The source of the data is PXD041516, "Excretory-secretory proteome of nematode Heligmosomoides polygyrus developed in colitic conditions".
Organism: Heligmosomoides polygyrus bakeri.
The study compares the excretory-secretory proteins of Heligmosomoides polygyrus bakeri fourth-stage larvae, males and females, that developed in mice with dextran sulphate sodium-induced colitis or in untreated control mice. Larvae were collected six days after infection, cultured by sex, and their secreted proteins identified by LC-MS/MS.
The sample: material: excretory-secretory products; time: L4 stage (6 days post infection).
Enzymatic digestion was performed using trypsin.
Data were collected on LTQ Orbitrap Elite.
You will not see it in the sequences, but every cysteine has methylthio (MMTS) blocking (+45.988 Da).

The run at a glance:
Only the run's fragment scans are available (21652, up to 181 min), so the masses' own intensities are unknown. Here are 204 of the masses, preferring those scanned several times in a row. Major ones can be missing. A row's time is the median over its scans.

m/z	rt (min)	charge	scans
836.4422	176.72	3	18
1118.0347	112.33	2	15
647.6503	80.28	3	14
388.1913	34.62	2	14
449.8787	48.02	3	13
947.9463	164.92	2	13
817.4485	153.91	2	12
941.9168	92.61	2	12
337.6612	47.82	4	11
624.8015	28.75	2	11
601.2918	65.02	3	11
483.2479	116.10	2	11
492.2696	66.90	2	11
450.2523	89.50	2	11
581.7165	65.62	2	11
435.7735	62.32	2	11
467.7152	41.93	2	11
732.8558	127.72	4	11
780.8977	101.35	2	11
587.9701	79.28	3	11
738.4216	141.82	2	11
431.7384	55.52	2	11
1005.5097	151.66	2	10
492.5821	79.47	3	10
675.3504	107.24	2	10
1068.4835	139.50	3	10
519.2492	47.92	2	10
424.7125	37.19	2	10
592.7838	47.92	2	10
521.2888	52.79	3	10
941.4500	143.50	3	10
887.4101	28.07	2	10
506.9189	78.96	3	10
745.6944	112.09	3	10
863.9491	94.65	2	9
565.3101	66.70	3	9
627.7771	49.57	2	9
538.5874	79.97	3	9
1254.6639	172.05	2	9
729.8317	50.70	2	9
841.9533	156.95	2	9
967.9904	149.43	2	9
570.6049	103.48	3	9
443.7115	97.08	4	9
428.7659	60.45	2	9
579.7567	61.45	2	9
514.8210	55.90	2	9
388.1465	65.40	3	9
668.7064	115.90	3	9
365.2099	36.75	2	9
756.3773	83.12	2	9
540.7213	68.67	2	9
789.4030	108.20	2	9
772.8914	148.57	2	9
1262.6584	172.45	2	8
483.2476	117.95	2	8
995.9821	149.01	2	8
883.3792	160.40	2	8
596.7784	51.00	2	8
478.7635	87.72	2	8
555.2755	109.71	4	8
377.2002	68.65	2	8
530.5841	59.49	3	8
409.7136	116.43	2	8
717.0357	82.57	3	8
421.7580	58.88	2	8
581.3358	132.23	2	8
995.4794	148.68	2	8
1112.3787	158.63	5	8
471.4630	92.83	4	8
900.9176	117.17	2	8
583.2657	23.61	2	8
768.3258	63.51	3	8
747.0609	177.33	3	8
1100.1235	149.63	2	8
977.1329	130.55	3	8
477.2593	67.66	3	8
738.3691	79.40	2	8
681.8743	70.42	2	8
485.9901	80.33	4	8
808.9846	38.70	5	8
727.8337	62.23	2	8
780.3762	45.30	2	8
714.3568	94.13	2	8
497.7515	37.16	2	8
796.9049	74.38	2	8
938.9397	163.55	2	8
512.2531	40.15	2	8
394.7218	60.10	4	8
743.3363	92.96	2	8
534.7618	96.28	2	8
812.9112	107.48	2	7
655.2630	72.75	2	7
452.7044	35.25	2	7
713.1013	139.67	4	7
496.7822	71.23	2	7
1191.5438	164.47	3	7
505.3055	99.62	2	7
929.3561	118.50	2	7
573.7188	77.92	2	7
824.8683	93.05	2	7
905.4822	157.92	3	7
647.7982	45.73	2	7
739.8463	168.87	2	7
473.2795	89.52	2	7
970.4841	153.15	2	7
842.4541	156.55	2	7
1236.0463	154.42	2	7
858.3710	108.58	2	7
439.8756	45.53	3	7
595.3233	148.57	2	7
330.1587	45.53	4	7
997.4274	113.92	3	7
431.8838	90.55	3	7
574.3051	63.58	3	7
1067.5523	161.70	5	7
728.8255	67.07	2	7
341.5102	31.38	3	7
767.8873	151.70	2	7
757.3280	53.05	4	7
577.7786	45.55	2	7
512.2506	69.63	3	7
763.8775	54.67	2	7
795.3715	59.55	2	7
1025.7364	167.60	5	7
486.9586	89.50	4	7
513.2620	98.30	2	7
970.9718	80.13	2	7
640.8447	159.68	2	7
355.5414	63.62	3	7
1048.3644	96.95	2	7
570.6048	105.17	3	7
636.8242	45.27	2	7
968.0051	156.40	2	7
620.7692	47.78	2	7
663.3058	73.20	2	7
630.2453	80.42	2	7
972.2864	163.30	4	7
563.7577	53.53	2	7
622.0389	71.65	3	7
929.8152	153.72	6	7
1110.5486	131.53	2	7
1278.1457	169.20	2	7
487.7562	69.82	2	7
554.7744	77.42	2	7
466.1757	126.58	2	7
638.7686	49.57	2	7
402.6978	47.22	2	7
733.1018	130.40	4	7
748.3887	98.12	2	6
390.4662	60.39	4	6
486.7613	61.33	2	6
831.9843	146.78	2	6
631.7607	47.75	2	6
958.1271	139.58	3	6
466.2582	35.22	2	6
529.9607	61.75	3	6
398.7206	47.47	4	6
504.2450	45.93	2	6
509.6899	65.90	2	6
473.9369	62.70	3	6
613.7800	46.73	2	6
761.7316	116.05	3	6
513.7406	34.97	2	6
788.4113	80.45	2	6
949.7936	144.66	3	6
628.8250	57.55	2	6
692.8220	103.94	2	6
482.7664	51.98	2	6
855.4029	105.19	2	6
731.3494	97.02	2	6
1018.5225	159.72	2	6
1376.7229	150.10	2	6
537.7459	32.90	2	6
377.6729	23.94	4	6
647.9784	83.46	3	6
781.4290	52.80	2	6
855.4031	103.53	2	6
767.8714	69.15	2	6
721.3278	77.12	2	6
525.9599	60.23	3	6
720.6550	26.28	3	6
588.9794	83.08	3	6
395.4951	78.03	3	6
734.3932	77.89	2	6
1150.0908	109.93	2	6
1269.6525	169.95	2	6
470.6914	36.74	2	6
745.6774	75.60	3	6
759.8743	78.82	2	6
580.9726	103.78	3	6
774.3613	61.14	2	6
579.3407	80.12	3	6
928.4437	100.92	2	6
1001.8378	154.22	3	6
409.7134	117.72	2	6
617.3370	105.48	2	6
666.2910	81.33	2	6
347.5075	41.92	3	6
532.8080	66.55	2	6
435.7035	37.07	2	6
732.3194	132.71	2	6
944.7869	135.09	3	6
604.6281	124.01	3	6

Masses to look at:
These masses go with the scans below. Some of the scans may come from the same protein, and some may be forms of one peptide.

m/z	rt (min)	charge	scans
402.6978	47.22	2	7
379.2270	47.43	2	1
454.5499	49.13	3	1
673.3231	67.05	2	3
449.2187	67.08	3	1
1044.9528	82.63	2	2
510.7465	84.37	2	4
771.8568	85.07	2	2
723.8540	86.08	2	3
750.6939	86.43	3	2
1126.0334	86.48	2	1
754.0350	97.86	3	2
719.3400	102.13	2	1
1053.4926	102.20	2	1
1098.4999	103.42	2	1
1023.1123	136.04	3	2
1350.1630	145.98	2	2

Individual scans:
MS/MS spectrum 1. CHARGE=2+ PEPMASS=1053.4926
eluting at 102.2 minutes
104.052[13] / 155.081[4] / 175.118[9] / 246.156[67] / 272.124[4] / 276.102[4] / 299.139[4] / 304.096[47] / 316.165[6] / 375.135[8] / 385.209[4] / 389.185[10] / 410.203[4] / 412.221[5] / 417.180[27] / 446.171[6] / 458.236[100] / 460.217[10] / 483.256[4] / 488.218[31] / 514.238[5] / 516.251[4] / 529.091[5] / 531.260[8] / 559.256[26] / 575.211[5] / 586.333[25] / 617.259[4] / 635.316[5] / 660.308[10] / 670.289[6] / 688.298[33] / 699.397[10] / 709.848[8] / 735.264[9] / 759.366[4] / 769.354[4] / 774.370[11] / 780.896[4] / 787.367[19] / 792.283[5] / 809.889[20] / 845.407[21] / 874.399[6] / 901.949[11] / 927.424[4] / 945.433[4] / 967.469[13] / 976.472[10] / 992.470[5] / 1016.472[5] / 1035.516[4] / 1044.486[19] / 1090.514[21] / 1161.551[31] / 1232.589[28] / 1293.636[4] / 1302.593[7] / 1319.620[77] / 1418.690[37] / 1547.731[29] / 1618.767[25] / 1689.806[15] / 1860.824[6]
Fragment annotation:
175.12: y1 +R
246.16: y2 +A
458.24: y4 +PD
586.33: y5 +K
976.47: y8 +CQL
1090.51: y9 +N
1161.55: y10 +A
1232.59: y11 +A
1319.62: y12 +S
660.31: y12++
1418.69: y13 +V
709.85: y13++
1547.73: y14 +E
774.37: y14++
1618.77: y15 +A
809.89: y15++
1689.81: y16 +A
845.41: y16++
901.95: y17++ +L
967.47: y18++ +M
304.10: b3 +GDM
417.18: b4 +L
488.22: b5 +A
559.26: b6 +A
688.30: b7 +E
787.37: b8 +V
874.40: b9 +S
945.43: b10 +A
1016.47: b11 +A
1860.82: b18
1302.59: y12-NH3
670.29: b7-H2O
769.35: b8-H2O
927.42: b10-H2O
276.10: a3
389.19: a4
531.26: a6
759.37: a8
1044.49: parent-H2O++
272.12: AAE internal
385.21: LAAE internal
412.22: KPDA internal
104.05: immonium M
Peptide: GDMLAAEVSAANCQLKPDAR
Certainty: confident, 99%
Protein: Cysteine protease inhibitor (CPI, L0HAX6)

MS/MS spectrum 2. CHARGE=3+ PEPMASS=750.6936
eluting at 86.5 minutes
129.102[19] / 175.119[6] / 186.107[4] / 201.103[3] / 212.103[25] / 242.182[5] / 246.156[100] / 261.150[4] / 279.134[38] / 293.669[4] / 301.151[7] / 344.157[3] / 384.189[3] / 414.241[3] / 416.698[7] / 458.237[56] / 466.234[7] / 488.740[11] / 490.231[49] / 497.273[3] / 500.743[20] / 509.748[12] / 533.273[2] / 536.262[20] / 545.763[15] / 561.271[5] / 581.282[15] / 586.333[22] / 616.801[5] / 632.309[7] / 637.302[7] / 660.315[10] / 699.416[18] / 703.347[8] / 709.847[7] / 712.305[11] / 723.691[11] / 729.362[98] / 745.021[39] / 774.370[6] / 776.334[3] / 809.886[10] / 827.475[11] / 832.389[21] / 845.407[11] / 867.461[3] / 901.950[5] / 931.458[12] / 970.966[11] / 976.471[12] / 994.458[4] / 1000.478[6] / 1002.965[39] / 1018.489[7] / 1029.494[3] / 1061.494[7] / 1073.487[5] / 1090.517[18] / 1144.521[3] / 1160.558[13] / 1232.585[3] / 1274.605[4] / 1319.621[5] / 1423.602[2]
Relative to scan 1, this peptide measures about 144.09 Da heavier. Shared peaks include that scan's y11, y12, y12++, y13++, y14++, y15++, y16++ and y17++. Moved by the same mass: that scan's b4 to 561.27 (b5 here), b5 to 632.31 (b6 here), b6 to 703.35 (b7 here), b7 to 832.39 (b8 here), b8 to 931.46 (b9 here).
Fragment annotation:
175.12: y1 +R
246.16: y2 +A
458.24: y4 +PD
586.33: y5 +K
293.67: y5++
699.42: y6 +L
827.48: y7 +Q
414.24: y7++
976.47: y8 +C
488.74: y8++
1090.52: y9 +N
545.76: y9++
581.28: y10++ +A
1232.59: y11 +A
616.80: y11++
1319.62: y12 +S
660.32: y12++
709.85: y13++ +V
774.37: y14++ +E
809.89: y15++ +A
845.41: y16++ +A
901.95: y17++ +L
1061.49: y20++ +GDM[Oxidation]
301.15: b3 +KGD
561.27: b5 +M[Oxidation]L
632.31: b6 +A
703.35: b7 +A
832.39: b8 +E
416.70: b8++
931.46: b9 +V
466.23: b9++
1018.49: b10 +S
509.75: b10++
1160.56: b12 +AA
1274.61: b13 +N
1423.60: b14 +C
712.31: b14++
776.33: b15++ +Q
1002.97: b19++
344.16: y3-NH3
1073.49: y9-NH3
1144.52: y10-NH3
1029.49: y20-CH4SO++
384.19: b4-CH4SO
497.27: b5-CH4SO
867.46: b9-CH4SO
1000.48: b10-H2O
500.74: b10-H2O++
536.26: b11-H2O++
994.46: b19-NH3++
533.27: a5
729.36: parent-CH4SO+++
745.02: parent-NH3+++
Peptide: KGDM[Oxidation]LAAEVSAANCQLKPDAR
Certainty: confident, 99%
Protein: Cysteine protease inhibitor (CPI, L0HAX6)

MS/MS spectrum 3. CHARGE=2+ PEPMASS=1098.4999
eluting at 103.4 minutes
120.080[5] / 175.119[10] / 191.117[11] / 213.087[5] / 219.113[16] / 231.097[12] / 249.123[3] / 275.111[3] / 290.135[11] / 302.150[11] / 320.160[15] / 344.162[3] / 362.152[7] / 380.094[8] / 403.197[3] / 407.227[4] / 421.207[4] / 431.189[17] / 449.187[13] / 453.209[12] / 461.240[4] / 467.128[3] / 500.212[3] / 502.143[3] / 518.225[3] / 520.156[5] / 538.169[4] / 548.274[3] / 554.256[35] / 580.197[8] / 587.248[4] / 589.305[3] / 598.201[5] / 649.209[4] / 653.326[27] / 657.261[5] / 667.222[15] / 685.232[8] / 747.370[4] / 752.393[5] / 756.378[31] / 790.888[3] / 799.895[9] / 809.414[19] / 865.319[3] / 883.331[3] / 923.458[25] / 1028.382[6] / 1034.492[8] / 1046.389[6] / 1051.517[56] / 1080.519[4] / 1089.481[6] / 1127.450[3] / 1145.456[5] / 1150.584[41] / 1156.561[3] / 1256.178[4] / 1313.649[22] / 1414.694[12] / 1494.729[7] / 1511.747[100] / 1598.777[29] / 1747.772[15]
Fragment annotation:
175.12: y1 +R
453.21: y3 +YD
554.26: y4 +T
653.33: y5 +V
752.39: y6 +V
809.41: y7 +G
923.46: y8 +N
1051.52: y9 +Q
1150.58: y10 +V
1313.65: y11 +Y
1414.69: y12 +T
1511.75: y13 +P
756.38: y13++
1598.78: y14 +S
799.90: y14++
1747.77: y15 +C
219.11: b2 +AF
320.16: b3 +T
598.20: b5 +EC
685.23: b6 +S
883.33: b8 +PT
1046.39: b9 +Y
1145.46: b10 +V
1034.49: y9-NH3
1494.73: y13-NH3
747.37: y13-H2O++
790.89: y14-H2O++
302.15: b3-H2O
431.19: b4-H2O
667.22: b6-H2O
865.32: b8-H2O
1028.38: b9-H2O
1127.45: b10-H2O
191.12: a2
1089.48: parent-H2O++
213.09: TE-H2O internal
231.10: TE internal
249.12: FT internal
380.09: TEC internal
461.24: PTYV internal
467.13: TECS internal
120.08: immonium F
Peptide: AFTECSPTYVQNGVVTYDR
Certainty: fairly confident, 90%
Protein: Sushi domain-containing protein (HPBE_LOCUS2544, A0A183F8Q1)

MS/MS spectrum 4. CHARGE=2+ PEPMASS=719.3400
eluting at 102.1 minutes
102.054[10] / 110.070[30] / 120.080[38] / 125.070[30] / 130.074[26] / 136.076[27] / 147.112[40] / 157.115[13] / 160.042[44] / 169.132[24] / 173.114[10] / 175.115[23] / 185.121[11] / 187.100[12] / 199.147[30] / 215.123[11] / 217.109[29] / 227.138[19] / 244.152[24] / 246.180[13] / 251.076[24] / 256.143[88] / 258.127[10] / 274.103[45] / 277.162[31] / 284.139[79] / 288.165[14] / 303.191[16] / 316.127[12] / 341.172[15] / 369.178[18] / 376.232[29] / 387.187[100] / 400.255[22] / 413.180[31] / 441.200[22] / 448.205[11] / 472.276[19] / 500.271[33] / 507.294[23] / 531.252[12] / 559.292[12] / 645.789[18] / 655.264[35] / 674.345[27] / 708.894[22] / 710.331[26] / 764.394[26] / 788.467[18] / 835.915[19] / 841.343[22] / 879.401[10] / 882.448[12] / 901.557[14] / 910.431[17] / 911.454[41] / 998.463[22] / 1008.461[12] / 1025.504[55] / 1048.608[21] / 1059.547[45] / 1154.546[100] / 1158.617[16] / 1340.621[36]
Fragment annotation:
147.11: y1 +K
246.18: y2 +V
507.29: y4 +FN
764.39: y6 +EQ
911.45: y7 +F
1025.50: y8 +N
1154.55: y9 +E
1340.62: y10 +W
284.14: b2 +PW
413.18: b3 +E
256.14: a2
710.33: parent-H2O++
102.05: immonium E
120.08: immonium F
Peptide: PWENFEQFNVK
Certainty: confident, 99%
Protein: Cysteine protease inhibitor (CPI, L0HAX6)

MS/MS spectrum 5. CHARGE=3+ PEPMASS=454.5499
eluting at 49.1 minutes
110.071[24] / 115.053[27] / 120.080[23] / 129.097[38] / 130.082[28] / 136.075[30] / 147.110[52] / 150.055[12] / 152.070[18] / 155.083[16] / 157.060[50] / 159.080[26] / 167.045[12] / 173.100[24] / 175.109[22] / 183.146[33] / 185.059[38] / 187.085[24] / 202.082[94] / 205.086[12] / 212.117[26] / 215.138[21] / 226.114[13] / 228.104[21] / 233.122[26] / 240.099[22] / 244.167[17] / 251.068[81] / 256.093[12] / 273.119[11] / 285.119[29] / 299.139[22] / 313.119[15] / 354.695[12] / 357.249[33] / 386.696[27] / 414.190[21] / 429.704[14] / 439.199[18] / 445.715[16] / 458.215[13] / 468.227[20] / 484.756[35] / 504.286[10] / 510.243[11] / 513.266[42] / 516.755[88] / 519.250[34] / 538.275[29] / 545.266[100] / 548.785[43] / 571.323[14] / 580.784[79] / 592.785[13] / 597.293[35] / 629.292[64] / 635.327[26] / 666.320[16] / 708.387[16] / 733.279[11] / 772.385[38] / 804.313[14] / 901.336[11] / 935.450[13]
Fragment annotation:
147.11: y1 +K
357.25: y3 +PI
504.29: y4 +M[Oxidation]
635.33: y5 +M
772.39: y6 +H
386.70: y6++
935.45: y7 +Y
468.23: y7++
516.76: y8++ +P
545.27: y9++ +G
580.78: y10++ +A
202.08: b2 +SN
273.12: b3 +A
708.39: y6-CH4SO
354.70: y6-CH4SO++
484.76: y8-CH4SO++
513.27: y9-CH4SO++
548.79: y10-CH4SO++
629.29: y11-NH3++
256.09: b3-NH3
155.08: GP internal
110.07: immonium H
136.08: immonium Y
Peptide: SNAGPYHMM[Oxidation]PIK
Certainty: fairly confident, 95%
Protein: Cysteine protease inhibitor (CPI, L0HAX6)

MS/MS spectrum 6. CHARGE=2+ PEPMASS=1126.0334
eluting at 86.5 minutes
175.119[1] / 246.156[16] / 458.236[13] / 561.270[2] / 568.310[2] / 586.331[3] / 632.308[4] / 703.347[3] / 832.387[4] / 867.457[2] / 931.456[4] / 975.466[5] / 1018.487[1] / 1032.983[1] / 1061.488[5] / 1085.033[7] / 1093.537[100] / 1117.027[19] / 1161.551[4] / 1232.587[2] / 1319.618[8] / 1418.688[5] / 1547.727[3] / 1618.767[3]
Fragment annotation:
175.12: y1 +R
246.16: y2 +A
458.24: y4 +PD
586.33: y5 +K
1161.55: y10
1232.59: y11 +A
1319.62: y12 +S
1418.69: y13 +V
1547.73: y14 +E
1618.77: y15 +A
975.47: y18++ +M[Oxidation]LA
1032.98: y19++ +D
1061.49: y20++ +G
561.27: b5
632.31: b6 +A
703.35: b7 +A
832.39: b8 +E
931.46: b9 +V
1018.49: b10 +S
568.31: b6-CH4SO
867.46: b9-CH4SO
1093.54: parent-CH4SO++
1117.03: parent-NH3++
Peptide: KGDM[Oxidation]LAAEVSAANCQLKPDAR with an M+1 precursor
Certainty: confident, 99%
Protein: Cysteine protease inhibitor (CPI, L0HAX6)

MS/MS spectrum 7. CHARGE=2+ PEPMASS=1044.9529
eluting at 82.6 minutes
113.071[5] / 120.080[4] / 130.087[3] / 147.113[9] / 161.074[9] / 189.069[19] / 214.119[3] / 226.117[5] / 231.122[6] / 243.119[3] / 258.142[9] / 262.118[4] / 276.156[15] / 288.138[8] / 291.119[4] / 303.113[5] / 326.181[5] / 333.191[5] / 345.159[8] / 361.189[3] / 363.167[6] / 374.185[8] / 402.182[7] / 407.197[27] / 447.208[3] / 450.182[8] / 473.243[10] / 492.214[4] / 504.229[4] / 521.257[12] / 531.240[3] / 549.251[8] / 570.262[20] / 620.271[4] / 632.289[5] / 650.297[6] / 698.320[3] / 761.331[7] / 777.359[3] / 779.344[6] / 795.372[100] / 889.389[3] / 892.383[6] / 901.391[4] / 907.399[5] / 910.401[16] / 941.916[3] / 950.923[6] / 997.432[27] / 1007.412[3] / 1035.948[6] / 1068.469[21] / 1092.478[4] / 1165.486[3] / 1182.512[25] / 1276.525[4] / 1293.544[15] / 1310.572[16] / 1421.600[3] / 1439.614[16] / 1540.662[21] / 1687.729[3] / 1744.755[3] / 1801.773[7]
Fragment annotation:
147.11: y1 +K
276.16: y2 +E
407.20: y3 +M
570.26: y4 +Y
698.32: y5 +Q
795.37: y6 +P
910.40: y7 +D
997.43: y8 +S
1068.47: y9 +A
1182.51: y10 +N
1310.57: y11 +Q
1439.61: y12 +E
1540.66: y13 +T
1687.73: y14 +F
1744.76: y15 +G
1801.77: y16 +G
901.39: y16++
950.92: y17++ +V
189.07: b2 +GM
288.14: b3 +V
345.16: b4 +G
402.18: b5 +G
549.25: b6 +F
650.30: b7 +T
779.34: b8 +E
907.40: b9 +Q
1092.48: b11 +NA
130.09: y1-NH3
777.36: y6-H2O
892.38: y7-H2O
1165.49: y10-NH3
1293.54: y11-NH3
1421.60: y12-H2O
941.92: y17-H2O++
531.24: b6-H2O
632.29: b7-H2O
761.33: b8-H2O
889.39: b9-H2O
1276.53: b13-H2O
161.07: a2
374.19: a5
521.26: a6
1035.95: parent-H2O++
214.12: VGG internal
226.12: PQ internal
262.12: GGF internal
361.19: VGGF internal
363.17: GGFT internal
120.08: immonium F
Peptide: GMVGGFTEQNASDPQYMEK
Certainty: confident, 99%
Protein: Cysteine protease inhibitor (CPI, L0HAX6)

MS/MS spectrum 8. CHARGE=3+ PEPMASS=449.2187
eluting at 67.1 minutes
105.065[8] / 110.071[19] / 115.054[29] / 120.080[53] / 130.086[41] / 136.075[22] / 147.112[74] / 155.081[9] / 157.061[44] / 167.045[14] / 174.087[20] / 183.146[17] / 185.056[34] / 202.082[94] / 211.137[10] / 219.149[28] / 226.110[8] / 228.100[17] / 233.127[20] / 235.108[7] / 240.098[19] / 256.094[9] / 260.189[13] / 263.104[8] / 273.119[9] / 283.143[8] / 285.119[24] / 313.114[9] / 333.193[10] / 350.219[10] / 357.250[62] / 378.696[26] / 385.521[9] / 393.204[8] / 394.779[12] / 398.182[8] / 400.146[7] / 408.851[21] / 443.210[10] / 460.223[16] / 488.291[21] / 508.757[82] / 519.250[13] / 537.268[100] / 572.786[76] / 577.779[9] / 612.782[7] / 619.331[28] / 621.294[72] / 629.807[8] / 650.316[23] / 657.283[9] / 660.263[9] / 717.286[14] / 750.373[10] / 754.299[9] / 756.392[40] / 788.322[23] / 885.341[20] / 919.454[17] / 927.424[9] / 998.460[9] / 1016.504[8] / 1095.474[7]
Compared with scan 5, the neutral mass is about 15.99 Da lighter. Recurring here: that scan's b2, b3, y1 and y3. Shifted by that mass, divided by the ion's charge: scan 5's y4 to 488.29, y5 to 619.33, y6 to 756.39, y6++ to 378.70, y7 to 919.45.
Fragment annotation:
147.11: y1 +K
357.25: y3 +PI
488.29: y4 +M
619.33: y5 +M
756.39: y6 +H
378.70: y6++
919.45: y7 +Y
1016.50: y8 +P
508.76: y8++
537.27: y9++ +G
572.79: y10++ +A
629.81: y11++ +N
202.08: b2 +SN
273.12: b3 +A
130.09: y1-NH3
621.29: y11-NH3++
185.06: b2-NH3
256.09: b3-NH3
313.11: b4-NH3
174.09: a2
443.21: parent-H2O+++
155.08: GP internal
398.18: PYH internal
400.15: HMM internal
660.26: PYHMM internal
110.07: immonium H
136.08: immonium Y
Peptide: SNAGPYHMMPIK
Certainty: confident, 99%
Protein: Cysteine protease inhibitor (CPI, L0HAX6)

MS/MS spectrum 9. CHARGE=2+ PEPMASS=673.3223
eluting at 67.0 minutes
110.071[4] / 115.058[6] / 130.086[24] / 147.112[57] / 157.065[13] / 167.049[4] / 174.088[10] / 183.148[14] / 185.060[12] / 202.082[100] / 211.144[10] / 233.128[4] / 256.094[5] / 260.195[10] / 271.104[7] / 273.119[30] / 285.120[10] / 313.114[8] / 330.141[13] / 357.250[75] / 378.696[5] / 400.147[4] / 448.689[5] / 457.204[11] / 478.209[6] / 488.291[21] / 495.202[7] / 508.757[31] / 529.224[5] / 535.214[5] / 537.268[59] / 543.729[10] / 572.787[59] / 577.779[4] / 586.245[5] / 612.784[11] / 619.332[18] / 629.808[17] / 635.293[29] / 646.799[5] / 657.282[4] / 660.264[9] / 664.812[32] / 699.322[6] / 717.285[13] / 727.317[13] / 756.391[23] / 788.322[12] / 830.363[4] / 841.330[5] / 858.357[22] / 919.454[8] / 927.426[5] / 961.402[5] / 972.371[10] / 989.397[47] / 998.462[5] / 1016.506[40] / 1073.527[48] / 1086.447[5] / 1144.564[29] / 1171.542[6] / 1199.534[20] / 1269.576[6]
The same neutral mass as scan 8, at another charge and at about the same time. The peaks in common include that scan's y6, y6++, y7, y8, y8++, y9++, y10++ and y11++.
Fragment annotation:
147.11: y1 +K
260.20: y2 +I
357.25: y3 +P
488.29: y4 +M
619.33: y5 +M
756.39: y6 +H
378.70: y6++
919.45: y7 +Y
1016.51: y8 +P
508.76: y8++
1073.53: y9 +G
537.27: y9++
1144.56: y10 +A
572.79: y10++
629.81: y11++ +N
202.08: b2 +SN
273.12: b3 +A
330.14: b4 +G
727.32: b7 +PYH
858.36: b8 +M
989.40: b9 +M
495.20: b9++
1086.45: b10 +P
543.73: b10++
1199.53: b11 +I
130.09: y1-NH3
256.09: b3-NH3
313.11: b4-NH3
841.33: b8-NH3
972.37: b9-NH3
535.21: b10-NH3++
174.09: a2
699.32: a7
830.36: a8
961.40: a9
1171.54: a11
664.81: parent-NH3++
183.15: PI-CO internal
211.14: PI internal
400.15: HMM internal
529.22: PYHM internal
660.26: PYHMM internal
110.07: immonium H
Peptide: SNAGPYHMMPIK
Certainty: confident, 99%
Protein: Cysteine protease inhibitor (CPI, L0HAX6)

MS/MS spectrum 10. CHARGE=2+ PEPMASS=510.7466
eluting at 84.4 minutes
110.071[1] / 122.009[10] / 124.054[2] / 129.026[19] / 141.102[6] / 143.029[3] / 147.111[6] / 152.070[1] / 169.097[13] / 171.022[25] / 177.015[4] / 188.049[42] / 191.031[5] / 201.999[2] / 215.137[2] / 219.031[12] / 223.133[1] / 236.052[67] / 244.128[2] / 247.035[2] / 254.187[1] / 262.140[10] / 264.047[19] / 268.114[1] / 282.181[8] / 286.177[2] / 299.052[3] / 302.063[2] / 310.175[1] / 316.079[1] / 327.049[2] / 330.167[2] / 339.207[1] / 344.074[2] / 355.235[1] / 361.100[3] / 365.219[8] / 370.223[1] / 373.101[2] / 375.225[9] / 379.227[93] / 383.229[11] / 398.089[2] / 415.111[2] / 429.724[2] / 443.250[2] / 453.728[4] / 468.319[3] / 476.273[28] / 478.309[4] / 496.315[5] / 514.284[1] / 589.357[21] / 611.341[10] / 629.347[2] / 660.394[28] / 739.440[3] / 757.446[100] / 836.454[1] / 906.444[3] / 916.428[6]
Fragment annotation:
147.11: y1 +K
262.14: y2 +D
375.23: y3 +L
476.27: y4 +T
589.36: y5 +I
660.39: y6 +A
757.45: y7 +P
379.23: y7++
906.44: y8 +C
453.73: y8++
264.05: b2 +NC
361.10: b3 +P
244.13: y2-H2O
286.18: y5-H2O++
739.44: y7-H2O
370.22: y7-H2O++
344.07: b3-NH3
415.11: b4-NH3
236.05: a2
141.10: PA-CO internal
169.10: PA internal
282.18: PAI internal
330.17: TLD internal
383.23: PAIT internal
443.25: ITLD internal
496.32: PAITL internal
611.34: PAITLD internal
Peptide: NCPAITLDK
Certainty: confident, 99%
Protein: Sushi domain-containing protein (HPBE_LOCUS2544, A0A183F8Q1)

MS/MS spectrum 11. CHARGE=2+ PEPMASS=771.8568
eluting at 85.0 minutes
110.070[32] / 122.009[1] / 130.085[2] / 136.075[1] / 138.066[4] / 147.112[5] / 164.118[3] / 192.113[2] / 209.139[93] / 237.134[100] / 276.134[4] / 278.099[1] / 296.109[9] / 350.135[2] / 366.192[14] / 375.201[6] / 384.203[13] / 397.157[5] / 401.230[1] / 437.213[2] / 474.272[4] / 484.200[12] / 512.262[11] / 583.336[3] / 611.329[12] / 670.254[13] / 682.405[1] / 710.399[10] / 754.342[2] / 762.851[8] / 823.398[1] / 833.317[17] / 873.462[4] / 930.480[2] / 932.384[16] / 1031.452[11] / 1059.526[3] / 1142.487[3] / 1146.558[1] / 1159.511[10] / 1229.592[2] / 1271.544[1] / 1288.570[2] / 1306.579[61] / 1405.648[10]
Fragment annotation:
147.11: y1 +K
296.11: y2 +C
397.16: y3 +T
670.25: y6 +GES
833.32: y7 +Y
932.38: y8 +V
1031.45: y9 +V
1159.51: y10 +Q
1306.58: y11 +F
1405.65: y12 +V
237.13: b2 +HV
384.20: b3 +F
512.26: b4 +Q
611.33: b5 +V
710.40: b6 +V
873.46: b7 +Y
930.48: b8 +G
1059.53: b9 +E
1146.56: b10 +S
130.09: y1-NH3
278.10: y2-H2O
1142.49: y10-NH3
1288.57: y11-H2O
366.19: b3-H2O
1229.59: b11-H2O
209.14: a2
583.34: a5
682.41: a6
762.85: parent-H2O++
276.13: FQ internal
350.14: YGE internal
375.20: VFQ internal
474.27: VFQV internal
110.07: immonium H
136.08: immonium Y
Peptide: HVFQVVYGESTCK
Certainty: confident, 99%
Protein: Cysteine protease inhibitor (CPI, L0HAX6)

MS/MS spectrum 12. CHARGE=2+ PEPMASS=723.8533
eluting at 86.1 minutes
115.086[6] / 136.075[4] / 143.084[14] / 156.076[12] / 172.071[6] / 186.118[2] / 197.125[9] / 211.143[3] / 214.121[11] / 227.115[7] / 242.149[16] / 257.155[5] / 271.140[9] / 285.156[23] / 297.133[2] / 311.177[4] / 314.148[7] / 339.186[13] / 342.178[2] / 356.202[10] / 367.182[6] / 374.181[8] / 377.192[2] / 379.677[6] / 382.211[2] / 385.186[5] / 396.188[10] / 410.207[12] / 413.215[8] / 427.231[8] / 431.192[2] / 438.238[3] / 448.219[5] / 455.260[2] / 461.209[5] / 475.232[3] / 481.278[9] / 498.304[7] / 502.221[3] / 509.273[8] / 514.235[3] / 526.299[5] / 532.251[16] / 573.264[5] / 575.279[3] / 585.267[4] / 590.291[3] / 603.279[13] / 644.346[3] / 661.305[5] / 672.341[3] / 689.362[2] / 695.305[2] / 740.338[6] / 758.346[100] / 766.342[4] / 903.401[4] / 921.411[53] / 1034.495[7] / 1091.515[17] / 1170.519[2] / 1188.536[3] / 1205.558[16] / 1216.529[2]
Fragment annotation:
156.08: y1 +H
227.12: y2 +A
374.18: y3 +F
475.23: y4 +T
532.25: y5 +G
758.35: y7 +PE
379.68: y7++
921.41: y8 +Y
461.21: y8++
1034.50: y9 +L
1091.52: y10 +G
1205.56: y11 +N
603.28: y11++
143.08: b2 +AA
242.15: b3 +V
413.22: b5 +NG
526.30: b6 +L
689.36: b7 +Y
514.24: y5-H2O
740.34: y7-H2O
903.40: y8-H2O
1188.54: y11-NH3
396.19: b5-NH3
509.27: b6-NH3
672.34: b7-NH3
115.09: a2
498.30: a6
172.07: NG internal
214.12: VN internal
271.14: VNG internal
285.16: AVN internal
342.18: AVNG internal
448.22: NGLY internal
136.08: immonium Y
Peptide: AAVNGLYPEGTFAH
Certainty: confident, 99%
Protein: Sushi domain-containing protein (HPBE_LOCUS2544, A0A183F8Q1)

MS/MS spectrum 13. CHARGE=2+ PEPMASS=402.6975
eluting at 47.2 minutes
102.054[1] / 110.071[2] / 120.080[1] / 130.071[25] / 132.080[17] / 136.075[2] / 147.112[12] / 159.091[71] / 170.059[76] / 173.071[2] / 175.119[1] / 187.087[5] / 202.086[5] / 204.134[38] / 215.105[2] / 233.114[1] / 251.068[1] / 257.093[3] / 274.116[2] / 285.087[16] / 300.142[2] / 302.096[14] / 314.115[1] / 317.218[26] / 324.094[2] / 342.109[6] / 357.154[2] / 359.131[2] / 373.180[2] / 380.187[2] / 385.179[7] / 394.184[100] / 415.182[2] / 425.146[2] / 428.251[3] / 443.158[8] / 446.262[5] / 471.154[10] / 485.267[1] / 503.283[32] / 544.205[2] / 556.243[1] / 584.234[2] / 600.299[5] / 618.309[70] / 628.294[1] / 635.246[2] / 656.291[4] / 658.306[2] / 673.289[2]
Fragment annotation:
147.11: y1 +K
204.13: y2 +G
317.22: y3 +L
446.26: y4 +E
503.28: y5 +G
618.31: y6 +D
359.13: b3 +WDG
428.25: y4-H2O
485.27: y5-H2O
600.30: y6-H2O
274.12: a2
394.18: parent-NH3++
302.10: DGE internal
415.18: DGEL internal
102.05: immonium E
159.09: immonium W
Peptide: WDGELGK
Certainty: confident, 99%
Protein: Sushi domain-containing protein (HPBE_LOCUS2544, A0A183F8Q1)

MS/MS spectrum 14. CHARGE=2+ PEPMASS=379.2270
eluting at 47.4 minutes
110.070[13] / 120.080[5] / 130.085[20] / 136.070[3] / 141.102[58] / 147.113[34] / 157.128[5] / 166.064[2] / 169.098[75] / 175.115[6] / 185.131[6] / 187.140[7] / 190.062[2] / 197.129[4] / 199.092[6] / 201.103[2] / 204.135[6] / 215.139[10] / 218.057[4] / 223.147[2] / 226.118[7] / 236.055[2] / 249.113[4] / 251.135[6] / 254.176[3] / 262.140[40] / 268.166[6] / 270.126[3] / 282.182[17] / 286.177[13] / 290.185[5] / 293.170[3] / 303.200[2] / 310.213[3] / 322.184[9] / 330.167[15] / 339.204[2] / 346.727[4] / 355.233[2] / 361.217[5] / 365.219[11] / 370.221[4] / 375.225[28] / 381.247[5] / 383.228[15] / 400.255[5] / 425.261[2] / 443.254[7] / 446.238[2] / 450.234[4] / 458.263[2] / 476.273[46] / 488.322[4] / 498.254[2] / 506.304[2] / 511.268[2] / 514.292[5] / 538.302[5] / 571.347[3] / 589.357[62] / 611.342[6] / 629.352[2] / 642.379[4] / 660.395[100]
Compared with scan 10, this peptide measures about 263.04 Da lighter. Shared peaks include that scan's y1, y2, y3, y4, y5 and y6.
Fragment annotation:
147.11: y1 +K
262.14: y2 +D
375.23: y3 +L
476.27: y4 +T
589.36: y5 +I
660.40: y6 +A
169.10: b2 +PA
282.18: b3 +I
383.23: b4 +T
611.34: b6 +LD
130.09: y1-NH3
458.26: y4-H2O
571.35: y5-H2O
286.18: y5-H2O++
642.38: y6-H2O
322.18: y6-NH3++
365.22: b4-H2O
141.10: a2
355.23: a4
370.22: parent-H2O++
197.13: IT-H2O internal
215.14: IT internal
330.17: TLD internal
443.25: ITLD internal
Peptide: PAITLDK
Certainty: confident, 99%
Protein: Sushi domain-containing protein (HPBE_LOCUS2544, A0A183F8Q1)

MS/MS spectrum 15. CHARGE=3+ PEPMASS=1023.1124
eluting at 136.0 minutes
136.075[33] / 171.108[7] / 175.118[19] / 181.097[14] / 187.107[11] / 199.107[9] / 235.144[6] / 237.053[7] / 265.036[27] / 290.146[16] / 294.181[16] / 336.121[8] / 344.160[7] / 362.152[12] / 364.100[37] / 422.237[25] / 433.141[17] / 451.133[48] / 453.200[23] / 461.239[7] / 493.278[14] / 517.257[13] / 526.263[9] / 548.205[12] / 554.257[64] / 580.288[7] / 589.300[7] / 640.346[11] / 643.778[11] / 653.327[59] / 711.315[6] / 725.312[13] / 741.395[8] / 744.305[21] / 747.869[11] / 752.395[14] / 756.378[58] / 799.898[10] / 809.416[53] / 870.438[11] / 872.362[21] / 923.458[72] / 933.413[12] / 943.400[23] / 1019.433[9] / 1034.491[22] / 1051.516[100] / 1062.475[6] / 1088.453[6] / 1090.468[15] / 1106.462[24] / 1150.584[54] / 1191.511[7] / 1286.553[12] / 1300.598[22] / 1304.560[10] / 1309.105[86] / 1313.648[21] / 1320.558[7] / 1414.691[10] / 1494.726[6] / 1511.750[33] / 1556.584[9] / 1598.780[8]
Compared with scan 3, the neutral mass is about 871.33 Da heavier. The peaks in common include scan 3's y9, y10, y11, y12, y13, y13++, y14 and y14++. Shifted by that mass: scan 3's b3 to 1191.51 (b11 here), b6 to 1556.58 (b14 here).
Fragment annotation:
175.12: y1 +R
290.15: y2 +D
554.26: y4 +TY
653.33: y5 +V
752.40: y6 +V
809.42: y7 +G
923.46: y8 +N
1051.52: y9 +Q
526.26: y9++
1150.58: y10 +V
1313.65: y11 +Y
1414.69: y12 +T
1511.75: y13 +P
756.38: y13++
1598.78: y14 +S
799.90: y14++
1309.11: y23++
364.10: b3 +CDV
451.13: b4 +S
744.31: b7 +PPV
872.36: b8 +Q
943.40: b9 +A
1090.47: b10 +F
1191.51: b11 +T
1320.56: b12 +E
1556.58: b14 +CS
1034.49: y9-NH3
517.26: y9-H2O++
1494.73: y13-NH3
747.87: y13-NH3++
1300.60: y23-NH3++
1062.48: a10
181.10: PT-H2O internal
187.11: VS internal
199.11: PT internal
294.18: PPV internal
422.24: PPVQ internal
461.24: PTYV internal
493.28: PPVQA internal
589.30: PTYVQ internal
640.35: PPVQAF internal
136.08: immonium Y
Peptide: CDVSPPVQAFTECSPTYVQNGVVTYDR
Certainty: confident, 99%
Protein: Sushi domain-containing protein (HPBE_LOCUS2544, A0A183F8Q1)

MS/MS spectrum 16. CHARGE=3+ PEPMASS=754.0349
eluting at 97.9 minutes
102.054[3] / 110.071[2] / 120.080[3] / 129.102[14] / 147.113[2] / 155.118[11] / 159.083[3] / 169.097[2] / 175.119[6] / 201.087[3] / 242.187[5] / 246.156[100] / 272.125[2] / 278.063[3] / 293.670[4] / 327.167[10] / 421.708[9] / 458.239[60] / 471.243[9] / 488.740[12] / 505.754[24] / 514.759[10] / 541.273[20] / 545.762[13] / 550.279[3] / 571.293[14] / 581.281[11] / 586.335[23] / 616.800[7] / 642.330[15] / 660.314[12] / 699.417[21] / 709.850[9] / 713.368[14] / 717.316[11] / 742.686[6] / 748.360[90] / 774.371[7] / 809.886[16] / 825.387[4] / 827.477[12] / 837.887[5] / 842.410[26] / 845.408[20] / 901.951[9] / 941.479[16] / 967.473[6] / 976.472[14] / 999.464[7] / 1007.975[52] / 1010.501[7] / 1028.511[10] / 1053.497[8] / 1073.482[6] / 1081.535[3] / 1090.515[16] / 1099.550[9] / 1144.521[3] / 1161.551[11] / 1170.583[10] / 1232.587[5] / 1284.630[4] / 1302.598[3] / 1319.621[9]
Relative to scan 2, the neutral mass is about 10.02 Da heavier. Recurring here: scan 2's y11, y11++, y12, y12++, y13++, y14++, y15++ and y16++. Shifted by that mass, divided by the ion's charge: that scan's b5 to 571.29, b6 to 642.33, b7 to 713.37, b8 to 842.41, b8++ to 421.71.
Fragment annotation:
175.12: y1 +R
246.16: y2 +A
458.24: y4 +PD
586.34: y5 +K
293.67: y5++
699.42: y6 +L
827.48: y7 +Q
976.47: y8 +C
488.74: y8++
1090.52: y9 +N
545.76: y9++
1161.55: y10 +A
581.28: y10++
1232.59: y11 +A
616.80: y11++
1319.62: y12 +S
660.31: y12++
709.85: y13++ +V
774.37: y14++ +E
809.89: y15++ +A
845.41: y16++ +A
967.47: y18++ +ML
1053.50: y20++ +GD
155.12: b1 +[Delta:H(2)C(2)]-K
327.17: b3 +GD
571.29: b5 +ML
642.33: b6 +A
713.37: b7 +A
842.41: b8 +E
421.71: b8++
941.48: b9 +V
471.24: b9++
1028.51: b10 +S
514.76: b10++
1099.55: b11 +A
550.28: b11++
1170.58: b12 +A
1284.63: b13 +N
717.32: b14++ +C
837.89: b16++ +QL
1007.98: b19++ +KPD
1073.48: y9-NH3
1144.52: y10-NH3
1302.60: y12-NH3
825.39: b8-NH3
1010.50: b10-H2O
505.75: b10-H2O++
1081.54: b11-H2O
541.27: b11-H2O++
999.46: b19-NH3++
748.36: parent-NH3+++
201.09: AE internal
242.19: LK internal
272.13: AAE internal
278.06: CQ internal
102.05: immonium E
Peptide: [Delta:H(2)C(2)]-KGDMLAAEVSAANCQLKPDAR
Certainty: fairly confident, 85%
Protein: Cysteine protease inhibitor (CPI, L0HAX6)

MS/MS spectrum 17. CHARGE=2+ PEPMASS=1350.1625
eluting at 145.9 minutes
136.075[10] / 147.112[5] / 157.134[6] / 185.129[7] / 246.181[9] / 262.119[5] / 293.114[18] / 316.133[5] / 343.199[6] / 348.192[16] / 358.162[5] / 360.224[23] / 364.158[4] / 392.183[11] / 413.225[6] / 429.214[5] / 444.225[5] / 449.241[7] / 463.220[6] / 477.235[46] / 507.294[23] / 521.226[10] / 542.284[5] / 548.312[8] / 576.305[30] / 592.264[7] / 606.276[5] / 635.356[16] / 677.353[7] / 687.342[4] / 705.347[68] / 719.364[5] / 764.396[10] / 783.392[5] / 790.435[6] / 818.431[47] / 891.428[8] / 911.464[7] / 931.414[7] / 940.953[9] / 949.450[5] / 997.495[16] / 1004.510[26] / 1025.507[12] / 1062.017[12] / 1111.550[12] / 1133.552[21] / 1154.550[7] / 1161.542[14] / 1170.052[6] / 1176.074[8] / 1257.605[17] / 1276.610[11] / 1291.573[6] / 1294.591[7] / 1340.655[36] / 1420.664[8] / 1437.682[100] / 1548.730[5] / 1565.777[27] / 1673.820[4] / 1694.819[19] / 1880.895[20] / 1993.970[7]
Fragment annotation:
147.11: y1 +K
246.18: y2 +V
360.22: y3 +N
507.29: y4 +F
635.36: y5 +Q
764.40: y6 +E
911.46: y7 +F
1025.51: y8 +N
1154.55: y9 +E
1437.68: y11 +PW
1565.78: y12 +K
783.39: y12++
1694.82: y13 +E
1880.90: y14 +W
940.95: y14++
1993.97: y15 +L
997.50: y15++
1062.02: y16++ +E
1111.55: y17++ +V
1176.07: y18++ +E
1257.61: y19++ +Y
185.13: b2 +AI
348.19: b3 +Y
477.24: b4 +E
576.31: b5 +V
705.35: b6 +E
818.43: b7 +L
1004.51: b8 +W
1133.55: b9 +E
1673.82: b13
1170.05: b18++
1276.61: b20++ +NV
343.20: y3-NH3
1420.66: y11-NH3
687.34: b6-H2O
1161.54: b18-NH3++
157.13: a2
449.24: a4
548.31: a5
677.35: a6
790.44: a7
1340.66: parent-H2O++
262.12: NF internal
293.11: YE internal
358.16: EVE internal
392.18: YEV internal
429.21: ELW internal
444.23: WEK internal
521.23: YEVE internal
136.08: immonium Y
Peptide: AIYEVELWEKPWENFEQFNVK with an M+1 precursor
Certainty: confident, 99%
Protein: Cysteine protease inhibitor (CPI, L0HAX6)

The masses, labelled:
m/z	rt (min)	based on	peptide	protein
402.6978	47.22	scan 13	WDGELGK	Sushi domain-containing protein (A0A183F8Q1)
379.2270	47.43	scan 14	PAITLDK	Sushi domain-containing protein (A0A183F8Q1)
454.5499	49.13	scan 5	SNAGPYHMM[Oxidation]PIK	CPI
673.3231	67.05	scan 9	SNAGPYHMMPIK	CPI
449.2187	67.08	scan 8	SNAGPYHMMPIK	CPI
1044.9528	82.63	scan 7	GMVGGFTEQNASDPQYMEK	CPI
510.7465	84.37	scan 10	NCPAITLDK	Sushi domain-containing protein (A0A183F8Q1)
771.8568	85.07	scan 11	HVFQVVYGESTCK	CPI
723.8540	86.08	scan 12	AAVNGLYPEGTFAH	Sushi domain-containing protein (A0A183F8Q1)
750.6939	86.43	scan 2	KGDM[Oxidation]LAAEVSAANCQLKPDAR	CPI
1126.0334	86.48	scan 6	KGDM[Oxidation]LAAEVSAANCQLKPDAR with an M+1 precursor	CPI
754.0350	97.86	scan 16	[Delta:H(2)C(2)]-KGDMLAAEVSAANCQLKPDAR	CPI
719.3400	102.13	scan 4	PWENFEQFNVK	CPI
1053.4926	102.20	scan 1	GDMLAAEVSAANCQLKPDAR	CPI
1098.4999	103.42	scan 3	AFTECSPTYVQNGVVTYDR	Sushi domain-containing protein (A0A183F8Q1)
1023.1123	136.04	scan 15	CDVSPPVQAFTECSPTYVQNGVVTYDR	Sushi domain-containing protein (A0A183F8Q1)
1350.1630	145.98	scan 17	AIYEVELWEKPWENFEQFNVK with an M+1 precursor	CPI

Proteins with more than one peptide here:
- Scans 1, 2, 4, 5, 6, 7, 8, 9, 11, 16 and 17: 7 peptides of Cysteine protease inhibitor (CPI, L0HAX6). These scans cover residues 21-39, 52-63, 77-110 and 112-132 of its 143 residues.
- Scans 3, 10, 12, 13, 14 and 15: 6 peptides of Sushi domain-containing protein (HPBE_LOCUS2544, A0A183F8Q1). These scans cover residues 17-25, 33-46 and 69-102 of its 133 residues.